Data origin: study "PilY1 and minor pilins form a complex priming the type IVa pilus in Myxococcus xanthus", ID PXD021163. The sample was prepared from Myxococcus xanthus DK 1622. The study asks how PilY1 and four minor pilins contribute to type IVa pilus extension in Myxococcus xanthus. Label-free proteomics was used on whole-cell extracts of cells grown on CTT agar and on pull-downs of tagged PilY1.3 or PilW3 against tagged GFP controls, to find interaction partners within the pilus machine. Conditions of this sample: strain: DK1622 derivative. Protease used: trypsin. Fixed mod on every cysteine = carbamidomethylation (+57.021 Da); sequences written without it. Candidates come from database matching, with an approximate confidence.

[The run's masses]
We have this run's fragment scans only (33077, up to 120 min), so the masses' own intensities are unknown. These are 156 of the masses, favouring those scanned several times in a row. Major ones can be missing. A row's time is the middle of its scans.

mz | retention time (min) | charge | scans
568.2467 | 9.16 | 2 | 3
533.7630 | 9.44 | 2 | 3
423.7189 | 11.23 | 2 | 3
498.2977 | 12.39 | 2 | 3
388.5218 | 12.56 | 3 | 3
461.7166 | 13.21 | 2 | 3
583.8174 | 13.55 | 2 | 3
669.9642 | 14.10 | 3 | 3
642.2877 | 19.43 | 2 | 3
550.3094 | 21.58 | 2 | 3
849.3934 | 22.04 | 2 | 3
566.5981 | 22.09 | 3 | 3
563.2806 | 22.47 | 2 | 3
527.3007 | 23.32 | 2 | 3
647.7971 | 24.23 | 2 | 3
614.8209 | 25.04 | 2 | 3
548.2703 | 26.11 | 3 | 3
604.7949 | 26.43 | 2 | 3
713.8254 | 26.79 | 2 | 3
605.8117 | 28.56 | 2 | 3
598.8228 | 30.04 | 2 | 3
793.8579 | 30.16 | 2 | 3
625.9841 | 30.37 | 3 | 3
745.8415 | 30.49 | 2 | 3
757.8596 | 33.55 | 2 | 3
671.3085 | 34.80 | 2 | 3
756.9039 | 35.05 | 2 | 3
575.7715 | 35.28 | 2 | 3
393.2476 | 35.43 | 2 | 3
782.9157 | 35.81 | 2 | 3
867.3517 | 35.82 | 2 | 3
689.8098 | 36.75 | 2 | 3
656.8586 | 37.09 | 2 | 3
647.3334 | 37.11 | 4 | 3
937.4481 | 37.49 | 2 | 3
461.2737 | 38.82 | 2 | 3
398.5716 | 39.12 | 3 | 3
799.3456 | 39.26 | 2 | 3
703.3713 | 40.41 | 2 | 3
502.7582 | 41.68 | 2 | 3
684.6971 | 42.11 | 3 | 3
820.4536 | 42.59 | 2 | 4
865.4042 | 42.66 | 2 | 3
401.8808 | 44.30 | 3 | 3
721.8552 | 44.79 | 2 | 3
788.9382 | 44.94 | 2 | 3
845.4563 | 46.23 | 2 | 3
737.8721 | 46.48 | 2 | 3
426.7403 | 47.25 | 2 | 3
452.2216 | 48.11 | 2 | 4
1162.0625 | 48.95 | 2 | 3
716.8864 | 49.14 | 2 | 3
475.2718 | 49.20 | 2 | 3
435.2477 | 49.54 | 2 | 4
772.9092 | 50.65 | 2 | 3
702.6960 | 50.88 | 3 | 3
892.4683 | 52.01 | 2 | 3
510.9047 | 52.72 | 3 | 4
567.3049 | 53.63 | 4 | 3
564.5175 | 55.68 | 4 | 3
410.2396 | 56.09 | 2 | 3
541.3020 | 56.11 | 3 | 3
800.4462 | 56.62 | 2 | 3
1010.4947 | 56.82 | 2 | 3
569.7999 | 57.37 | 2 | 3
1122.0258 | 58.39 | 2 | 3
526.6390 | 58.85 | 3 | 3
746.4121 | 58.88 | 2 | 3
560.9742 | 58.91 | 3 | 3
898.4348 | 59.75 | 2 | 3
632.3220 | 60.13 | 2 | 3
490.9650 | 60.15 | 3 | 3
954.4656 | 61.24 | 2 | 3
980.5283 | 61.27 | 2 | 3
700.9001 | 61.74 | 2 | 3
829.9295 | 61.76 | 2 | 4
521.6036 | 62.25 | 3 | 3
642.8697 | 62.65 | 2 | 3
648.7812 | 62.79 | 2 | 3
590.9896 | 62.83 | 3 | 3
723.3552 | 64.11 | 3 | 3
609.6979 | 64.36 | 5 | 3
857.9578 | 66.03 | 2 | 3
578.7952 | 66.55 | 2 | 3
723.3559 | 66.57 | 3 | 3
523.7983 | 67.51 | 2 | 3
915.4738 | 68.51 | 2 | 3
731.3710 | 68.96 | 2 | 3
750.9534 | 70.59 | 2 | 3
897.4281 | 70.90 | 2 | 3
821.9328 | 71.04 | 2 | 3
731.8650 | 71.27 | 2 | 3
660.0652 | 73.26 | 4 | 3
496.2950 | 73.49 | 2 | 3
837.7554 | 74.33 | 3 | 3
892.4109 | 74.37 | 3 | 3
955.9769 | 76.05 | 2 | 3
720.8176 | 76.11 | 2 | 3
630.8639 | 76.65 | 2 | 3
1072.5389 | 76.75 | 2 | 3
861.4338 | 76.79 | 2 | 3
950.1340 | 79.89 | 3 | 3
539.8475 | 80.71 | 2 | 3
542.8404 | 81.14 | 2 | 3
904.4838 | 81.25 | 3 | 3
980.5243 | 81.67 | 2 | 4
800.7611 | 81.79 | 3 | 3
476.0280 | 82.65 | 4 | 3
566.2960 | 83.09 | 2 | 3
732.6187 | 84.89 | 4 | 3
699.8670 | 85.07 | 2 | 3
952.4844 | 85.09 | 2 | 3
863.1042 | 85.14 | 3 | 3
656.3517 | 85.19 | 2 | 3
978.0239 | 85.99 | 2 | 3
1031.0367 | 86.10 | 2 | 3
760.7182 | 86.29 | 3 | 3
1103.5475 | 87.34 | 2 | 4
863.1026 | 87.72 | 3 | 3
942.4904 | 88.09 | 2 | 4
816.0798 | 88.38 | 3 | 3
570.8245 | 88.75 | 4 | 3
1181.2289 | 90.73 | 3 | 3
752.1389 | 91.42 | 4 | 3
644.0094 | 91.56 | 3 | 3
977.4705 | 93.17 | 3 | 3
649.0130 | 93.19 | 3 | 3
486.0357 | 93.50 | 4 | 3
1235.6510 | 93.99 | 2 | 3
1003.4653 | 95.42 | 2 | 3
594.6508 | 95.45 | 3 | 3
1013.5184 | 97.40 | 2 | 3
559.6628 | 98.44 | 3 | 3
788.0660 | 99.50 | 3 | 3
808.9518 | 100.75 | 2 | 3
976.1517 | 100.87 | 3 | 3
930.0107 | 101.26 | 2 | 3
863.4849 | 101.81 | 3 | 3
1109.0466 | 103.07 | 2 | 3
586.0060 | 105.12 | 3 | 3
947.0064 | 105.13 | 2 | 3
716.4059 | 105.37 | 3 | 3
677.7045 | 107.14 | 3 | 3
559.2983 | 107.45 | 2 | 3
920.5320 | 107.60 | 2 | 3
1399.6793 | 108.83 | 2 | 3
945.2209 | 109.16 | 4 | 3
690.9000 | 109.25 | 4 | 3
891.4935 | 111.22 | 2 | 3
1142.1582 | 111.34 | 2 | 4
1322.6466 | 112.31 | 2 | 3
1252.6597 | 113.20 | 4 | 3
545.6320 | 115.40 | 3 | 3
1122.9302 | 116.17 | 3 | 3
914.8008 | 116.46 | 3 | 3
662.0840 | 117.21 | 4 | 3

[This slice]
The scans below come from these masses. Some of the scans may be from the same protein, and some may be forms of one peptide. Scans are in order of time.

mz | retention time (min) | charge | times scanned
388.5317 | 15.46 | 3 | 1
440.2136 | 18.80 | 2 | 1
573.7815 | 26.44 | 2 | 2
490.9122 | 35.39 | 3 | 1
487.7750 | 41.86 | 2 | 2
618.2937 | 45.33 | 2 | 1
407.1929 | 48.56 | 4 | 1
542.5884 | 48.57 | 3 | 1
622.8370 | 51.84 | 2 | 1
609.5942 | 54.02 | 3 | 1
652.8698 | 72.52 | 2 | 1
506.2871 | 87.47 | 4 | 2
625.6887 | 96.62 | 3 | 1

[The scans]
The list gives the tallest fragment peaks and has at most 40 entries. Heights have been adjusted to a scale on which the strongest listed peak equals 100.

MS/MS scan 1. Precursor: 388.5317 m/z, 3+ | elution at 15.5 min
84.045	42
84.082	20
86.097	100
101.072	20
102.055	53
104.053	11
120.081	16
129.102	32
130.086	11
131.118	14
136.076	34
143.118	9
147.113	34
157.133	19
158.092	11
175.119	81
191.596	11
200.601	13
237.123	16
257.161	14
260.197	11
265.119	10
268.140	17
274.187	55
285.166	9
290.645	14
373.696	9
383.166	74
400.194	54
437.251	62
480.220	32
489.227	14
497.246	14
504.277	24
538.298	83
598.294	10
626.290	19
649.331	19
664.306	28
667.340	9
Assigned peaks: y1 at 175.119, y2 at 274.187, y3 at 437.251, y4 at 538.298, y5 at 667.340, b2 at 285.166, b3 at 400.194, b3^2 at 200.601, b4 at 497.246, b5 at 626.290, y1-17 at 158.092, y2-17 at 257.161, y5-18 at 649.331, y6-18^2 at 373.696, b2-17 at 268.140, b3-17 at 383.166, b3-18^2 at 191.596, b4-17 at 480.220, a1 at 101.072, a5 at 598.294, int. TY-28 at 237.123, int. TY at 265.119, E-18 immonium at 84.045, E immonium at 102.055, Y immonium at 136.076
Assignment: QRDPETYVR, almost certain
Source protein: Urocanate hydratase (hutU, Q1D4A7)

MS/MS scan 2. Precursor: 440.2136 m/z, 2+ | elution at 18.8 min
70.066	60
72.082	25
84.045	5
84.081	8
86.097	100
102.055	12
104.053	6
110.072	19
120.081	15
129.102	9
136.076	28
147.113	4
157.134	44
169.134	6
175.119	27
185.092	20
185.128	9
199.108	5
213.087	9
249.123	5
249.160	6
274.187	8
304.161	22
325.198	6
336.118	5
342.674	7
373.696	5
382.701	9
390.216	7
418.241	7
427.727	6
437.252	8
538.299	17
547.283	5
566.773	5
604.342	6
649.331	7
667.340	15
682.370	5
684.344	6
Compared with scan 1, this peptide measures about 284.16 Da lighter. Shared peaks include that scan's y1, y2, y3, y4 and y5. Shifted by that mass: scan 1's b4 to 213.087 (b2 here).
Assigned peaks: y1 at 175.119, y2 at 274.187, y3 at 437.252, y4 at 538.299, y5 at 667.340, y6^2 at 382.701, b2 at 213.087, y5-18 at 649.331, y6-18^2 at 373.696, a2 at 185.092, P immonium at 70.066, V immonium at 72.082, E-18 immonium at 84.045, E immonium at 102.055, Y immonium at 136.076
Assignment: DPETYVR, almost certain
Source protein: Urocanate hydratase (hutU, Q1D4A7)

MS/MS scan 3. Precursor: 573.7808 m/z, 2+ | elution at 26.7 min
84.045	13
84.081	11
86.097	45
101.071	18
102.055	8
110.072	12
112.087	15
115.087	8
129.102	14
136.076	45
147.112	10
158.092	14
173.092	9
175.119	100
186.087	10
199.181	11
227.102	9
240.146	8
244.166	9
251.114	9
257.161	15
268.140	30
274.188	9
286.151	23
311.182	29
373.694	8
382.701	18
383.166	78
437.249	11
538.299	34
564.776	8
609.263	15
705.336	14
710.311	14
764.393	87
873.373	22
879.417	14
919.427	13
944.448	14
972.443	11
Relative to scan 1, this peptide measures about 17.03 Da lighter. The peaks in common include scan 1's y1, y2, y3 and y4. Shifted by that mass: that scan's b2 to 268.140, b3 to 383.166, b5 to 609.263.
Assigned peaks: y1 at 175.119, y2 at 274.188, y3 at 437.249, y4 at 538.299, y6 at 764.393, y6^2 at 382.701, y7 at 879.417, b2 at 268.140, b3 at 383.166, b5 at 609.263, b6 at 710.311, b7 at 873.373, b8 at 972.443, y1-17 at 158.092, y2-17 at 257.161, y6-18^2 at 373.694, b2-17 at 251.114, a1 at 84.045, a2 at 240.146, a8 at 944.448, precursor-18^2 at 564.776, int. PE at 227.102, Q immonium at 101.071, E immonium at 102.055, R-17 immonium at 112.087, Y immonium at 136.076
Assignment: [Gln->pyro-Glu]-QRDPETYVR, almost certain
Source protein: Urocanate hydratase (hutU, Q1D4A7)

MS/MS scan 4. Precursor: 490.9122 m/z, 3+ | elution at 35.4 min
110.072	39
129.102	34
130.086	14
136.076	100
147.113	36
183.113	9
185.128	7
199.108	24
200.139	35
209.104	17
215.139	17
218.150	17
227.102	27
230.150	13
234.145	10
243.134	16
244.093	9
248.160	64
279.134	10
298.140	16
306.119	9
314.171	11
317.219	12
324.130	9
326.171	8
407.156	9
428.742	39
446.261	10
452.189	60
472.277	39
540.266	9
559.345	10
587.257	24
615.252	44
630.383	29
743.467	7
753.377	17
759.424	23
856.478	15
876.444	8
Assigned peaks: y1 at 147.113, y2 at 218.150, y3 at 317.219, y4 at 446.261, y5 at 559.345, y6 at 630.383, y7 at 759.424, y8 at 856.478, y8^2 at 428.742, b2 at 209.104, b3 at 324.130, b5 at 452.189, b6 at 615.252, y1-18 at 129.102, y1-17 at 130.086, y2-18 at 200.139, b3-18 at 306.119, a6 at 587.257, int. AI at 185.128, int. PE-28 at 199.108, int. IE-28 at 215.139, int. PE at 227.102, int. IE at 243.134, int. DAG at 244.093, int. PEA at 298.140, int. EAI at 314.171, int. DAGY at 407.156, int. PEAIE at 540.266, H immonium at 110.072, Y immonium at 136.076
Assignment: HADAGYPEAIEVAK, almost certain
Source protein: Urocanate hydratase (hutU, Q1D4A7)

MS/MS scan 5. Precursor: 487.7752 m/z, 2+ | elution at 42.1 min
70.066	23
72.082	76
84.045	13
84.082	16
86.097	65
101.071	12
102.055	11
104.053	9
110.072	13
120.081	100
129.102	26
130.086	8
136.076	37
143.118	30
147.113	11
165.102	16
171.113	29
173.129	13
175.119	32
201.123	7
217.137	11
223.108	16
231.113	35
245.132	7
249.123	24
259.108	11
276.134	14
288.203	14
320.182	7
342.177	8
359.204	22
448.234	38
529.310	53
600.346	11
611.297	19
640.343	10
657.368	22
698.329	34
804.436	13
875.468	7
Assigned peaks: y1 at 175.119, y3 at 359.204, y5 at 529.310, y6 at 657.368, y7 at 804.436, y8 at 875.468, b2 at 171.113, y3-17 at 342.177, y6-17 at 640.343, y6-18^2 at 320.182, a2 at 143.118, int. FQ at 276.134, P immonium at 70.066, V immonium at 72.082, Q-17 immonium at 84.045, L/I immonium at 86.097, Q immonium at 101.071, F immonium at 120.081
Assignment: VAFQGLPSR, almost certain
Source protein: Urocanate hydratase (hutU, Q1D4A7)

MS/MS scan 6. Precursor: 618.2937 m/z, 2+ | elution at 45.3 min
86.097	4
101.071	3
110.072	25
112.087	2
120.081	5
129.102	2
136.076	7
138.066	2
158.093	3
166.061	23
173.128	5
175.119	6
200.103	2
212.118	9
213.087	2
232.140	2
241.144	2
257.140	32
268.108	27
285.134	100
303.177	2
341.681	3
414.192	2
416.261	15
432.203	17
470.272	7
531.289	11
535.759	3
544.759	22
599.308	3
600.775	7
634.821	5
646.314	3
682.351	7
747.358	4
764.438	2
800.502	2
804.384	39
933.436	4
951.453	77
Assigned peaks: y1 at 175.119, y2 at 232.140, y3 at 303.177, y4 at 416.261, y5 at 531.289, y6 at 646.314, y7 at 747.358, y8 at 804.384, y9 at 951.453, y10^2 at 544.759, b2 at 285.134, b3 at 432.203, y1-17 at 158.093, y9-18 at 933.436, y10-18^2 at 535.759, b3-18 at 414.192, a2 at 257.140, L/I immonium at 86.097, H immonium at 110.072, R-17 immonium at 112.087, F immonium at 120.081
Assignment: FHFGTDDLAGR, almost certain
Source protein: Urocanate hydratase (hutU, Q1D4A7)

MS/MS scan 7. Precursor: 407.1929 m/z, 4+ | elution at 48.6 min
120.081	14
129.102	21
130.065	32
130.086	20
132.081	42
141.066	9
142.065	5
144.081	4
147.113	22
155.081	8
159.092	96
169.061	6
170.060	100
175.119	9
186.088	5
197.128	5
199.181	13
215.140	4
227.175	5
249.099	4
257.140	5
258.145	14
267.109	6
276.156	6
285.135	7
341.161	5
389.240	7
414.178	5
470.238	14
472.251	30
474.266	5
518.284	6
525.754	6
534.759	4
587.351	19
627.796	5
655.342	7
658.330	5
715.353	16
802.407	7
Assigned peaks: y1 at 147.113, y2 at 276.156, y3 at 389.240, y4 at 518.284, y5 at 655.342, y6 at 802.407, y7^2 at 470.238, y8^2 at 534.759, y9^2 at 627.796, y1-18 at 129.102, y1-17 at 130.086, y2-18 at 258.145, y8-18^2 at 525.754, int. EHF at 414.178, F immonium at 120.081, W immonium at 159.092
Assignment: WANWEHFHELEK, almost certain
Source protein: Urocanate hydratase (hutU, Q1D4A7)

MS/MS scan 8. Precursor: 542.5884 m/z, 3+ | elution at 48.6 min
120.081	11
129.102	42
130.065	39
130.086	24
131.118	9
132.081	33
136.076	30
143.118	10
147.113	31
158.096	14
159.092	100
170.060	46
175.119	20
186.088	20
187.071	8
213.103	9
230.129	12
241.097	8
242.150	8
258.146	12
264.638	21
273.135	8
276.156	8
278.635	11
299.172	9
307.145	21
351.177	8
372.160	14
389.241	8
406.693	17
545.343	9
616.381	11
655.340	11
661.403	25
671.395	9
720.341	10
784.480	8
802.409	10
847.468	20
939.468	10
The same neutral mass as scan 7, at another charge and at about the same time. Recurring here: that scan's y1, y2, y3, y5 and y6.
Assigned peaks: y1 at 147.113, y2 at 276.156, y3 at 389.241, y5 at 655.340, y6 at 802.409, y7 at 939.468, y11^2 at 720.341, y1-18 at 129.102, y1-17 at 130.086, y2-18 at 258.146, a2 at 230.129, F immonium at 120.081, W immonium at 159.092
Assignment: WANWEHFHELEK, almost certain
Source protein: Urocanate hydratase (hutU, Q1D4A7)

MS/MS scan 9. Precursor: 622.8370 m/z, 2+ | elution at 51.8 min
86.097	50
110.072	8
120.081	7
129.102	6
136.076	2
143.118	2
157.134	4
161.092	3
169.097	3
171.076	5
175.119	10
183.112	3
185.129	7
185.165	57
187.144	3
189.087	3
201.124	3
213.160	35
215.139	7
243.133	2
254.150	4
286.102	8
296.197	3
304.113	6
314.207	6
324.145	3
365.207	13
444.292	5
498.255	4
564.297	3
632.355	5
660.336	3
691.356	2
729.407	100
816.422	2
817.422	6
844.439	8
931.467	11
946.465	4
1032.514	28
Assigned peaks: y1 at 175.119, y4 at 444.292, y6 at 632.355, y7 at 729.407, y7^2 at 365.207, y8 at 844.439, y9 at 931.467, y10 at 1032.514, b2 at 213.160, b3 at 314.207, y11-18^2 at 564.297, b3-18 at 296.197, b5-18 at 498.255, a2 at 185.165, int. TS-28 at 161.092, int. TS-18 at 171.076, int. LT-28 at 187.144, int. TS at 189.087, int. LT at 215.139, int. TSD-18 at 286.102, int. TSD at 304.113, L/I immonium at 86.097
Assignment: VLTSDPGMGVLR, almost certain
Source protein: Urocanate hydratase (hutU, Q1D4A7)

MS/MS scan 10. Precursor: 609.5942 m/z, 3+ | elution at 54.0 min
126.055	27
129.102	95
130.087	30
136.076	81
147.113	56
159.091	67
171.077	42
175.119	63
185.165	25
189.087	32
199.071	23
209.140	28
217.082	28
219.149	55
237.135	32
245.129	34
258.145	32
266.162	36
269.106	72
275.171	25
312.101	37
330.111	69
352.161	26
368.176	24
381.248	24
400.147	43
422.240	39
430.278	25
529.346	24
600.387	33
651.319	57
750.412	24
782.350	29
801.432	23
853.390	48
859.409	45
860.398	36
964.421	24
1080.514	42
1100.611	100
Assigned peaks: y1 at 147.113, y2 at 275.171, y3 at 422.240, y6 at 782.350, y7 at 853.390, y9 at 1080.514, b2 at 217.082, y1-18 at 129.102, y1-17 at 130.087, y2-17 at 258.145, y8-17 at 964.421, b2-18 at 199.071, b3-18 at 330.111, a2 at 189.087, int. MHV at 368.176, int. MMH at 400.147
Assignment: ESMMMHVQAMNDFQK, almost certain
Source protein: Urocanate hydratase (hutU, Q1D4A7)

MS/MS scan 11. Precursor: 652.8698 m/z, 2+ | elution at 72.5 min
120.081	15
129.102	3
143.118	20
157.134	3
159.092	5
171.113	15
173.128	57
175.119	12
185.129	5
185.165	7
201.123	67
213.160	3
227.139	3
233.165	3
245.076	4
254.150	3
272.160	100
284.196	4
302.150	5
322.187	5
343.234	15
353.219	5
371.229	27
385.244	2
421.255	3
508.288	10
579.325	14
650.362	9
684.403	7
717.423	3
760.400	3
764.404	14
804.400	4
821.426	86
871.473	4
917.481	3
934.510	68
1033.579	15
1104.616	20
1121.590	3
Assigned peaks: y1 at 175.119, y2 at 322.187, y3 at 421.255, y4 at 508.288, y5 at 579.325, y6 at 650.362, y7 at 764.404, y8 at 821.426, y9 at 934.510, y10 at 1033.579, y11 at 1104.616, b2 at 201.123, b3 at 272.160, b4 at 371.229, y8-17 at 804.400, y9-17 at 917.481, b3-18 at 254.150, b4-18 at 353.219, a2 at 173.128, a4 at 343.234, int. AV-28 at 143.118, int. IA-28 at 157.134, int. AV at 171.113, int. IA at 185.129, int. VI-28 at 185.165, int. VI at 213.160, int. IAV at 284.196, F immonium at 120.081
Assignment: SIAVIGNAASVFR, almost certain
Source protein: Urocanate hydratase (hutU, Q1D4A7)

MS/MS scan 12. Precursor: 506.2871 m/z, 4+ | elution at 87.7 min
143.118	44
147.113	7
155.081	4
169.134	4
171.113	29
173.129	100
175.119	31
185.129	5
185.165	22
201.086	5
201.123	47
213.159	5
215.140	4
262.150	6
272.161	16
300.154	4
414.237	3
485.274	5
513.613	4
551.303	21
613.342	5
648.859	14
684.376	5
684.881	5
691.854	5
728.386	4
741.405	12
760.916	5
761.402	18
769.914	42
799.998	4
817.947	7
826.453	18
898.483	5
Against scan 11, this peptide measures about 717.39 Da heavier. Shared peaks include that scan's b2, b3 and y1.
Assigned peaks: y1 at 175.119, y9^2 at 613.342, y10^2 at 648.859, y11^2 at 684.376, y12^2 at 741.405, y13^2 at 769.914, y13^3 at 513.613, y14^2 at 826.453, y14^3 at 551.303, b2 at 201.123, b3 at 272.161, y13-18^2 at 760.916, y13-17^2 at 761.402, y14-17^2 at 817.947, a2 at 173.129, int. AV-28 at 143.118, int. AV at 171.113, int. IA at 185.129, int. VI-28 at 185.165, int. VI at 213.159, y11^2 iso1 at 684.881
Assignment: SIAVIGNAASVFRELYRR, almost certain
Source protein: Urocanate hydratase (hutU, Q1D4A7)

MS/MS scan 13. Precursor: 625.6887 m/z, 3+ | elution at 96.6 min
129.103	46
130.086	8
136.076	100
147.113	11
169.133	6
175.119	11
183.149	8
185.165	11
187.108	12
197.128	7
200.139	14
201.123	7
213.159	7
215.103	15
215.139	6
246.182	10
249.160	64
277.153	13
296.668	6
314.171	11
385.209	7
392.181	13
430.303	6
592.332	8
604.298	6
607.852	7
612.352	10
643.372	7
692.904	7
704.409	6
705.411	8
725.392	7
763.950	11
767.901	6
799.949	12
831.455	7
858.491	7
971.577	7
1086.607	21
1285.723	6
Assigned peaks: y1 at 147.113, y2 at 246.182, y4 at 430.303, y8 at 858.491, y9 at 971.577, y10 at 1086.607, y11^2 at 607.852, y12 at 1285.723, y12^2 at 643.372, y13^2 at 692.904, y15^2 at 799.949, b2 at 277.153, b3 at 392.181, y1-18 at 129.103, y1-17 at 130.086, a2 at 249.160, int. LV-28 at 185.165, int. DV-28 at 187.108, int. AK at 200.139, int. LV at 213.159, int. DV at 215.103, int. DVV at 314.171, int. DVVA at 385.209, Y immonium at 136.076
Assignment: YLDVVAKDLDEALALVK, almost certain
Source protein: Urocanate hydratase (hutU, Q1D4A7)

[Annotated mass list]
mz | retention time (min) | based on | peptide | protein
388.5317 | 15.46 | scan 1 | QRDPETYVR | hutU
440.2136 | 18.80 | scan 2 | DPETYVR | hutU
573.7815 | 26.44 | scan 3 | [Gln->pyro-Glu]-QRDPETYVR | hutU
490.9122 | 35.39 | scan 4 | HADAGYPEAIEVAK | hutU
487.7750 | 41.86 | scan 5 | VAFQGLPSR | hutU
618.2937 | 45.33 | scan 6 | FHFGTDDLAGR | hutU
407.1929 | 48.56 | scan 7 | WANWEHFHELEK | hutU
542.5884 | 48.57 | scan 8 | WANWEHFHELEK | hutU
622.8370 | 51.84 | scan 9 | VLTSDPGMGVLR | hutU
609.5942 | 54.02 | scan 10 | ESMMMHVQAMNDFQK | hutU
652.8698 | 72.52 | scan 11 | SIAVIGNAASVFR | hutU
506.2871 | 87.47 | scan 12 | SIAVIGNAASVFRELYRR | hutU
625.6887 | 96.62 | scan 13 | YLDVVAKDLDEALALVK | hutU

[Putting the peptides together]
- Scans 1, 2, 3, 4, 5, 6, 7, 8, 9, 10, 11, 12 and 13: 11 peptides of Urocanate hydratase (hutU, Q1D4A7). These scans cover residues 105-116, 152-162, 205-221, 231-248, 283-291, 295-309, 395-403 and 515-540 of its 551 residues.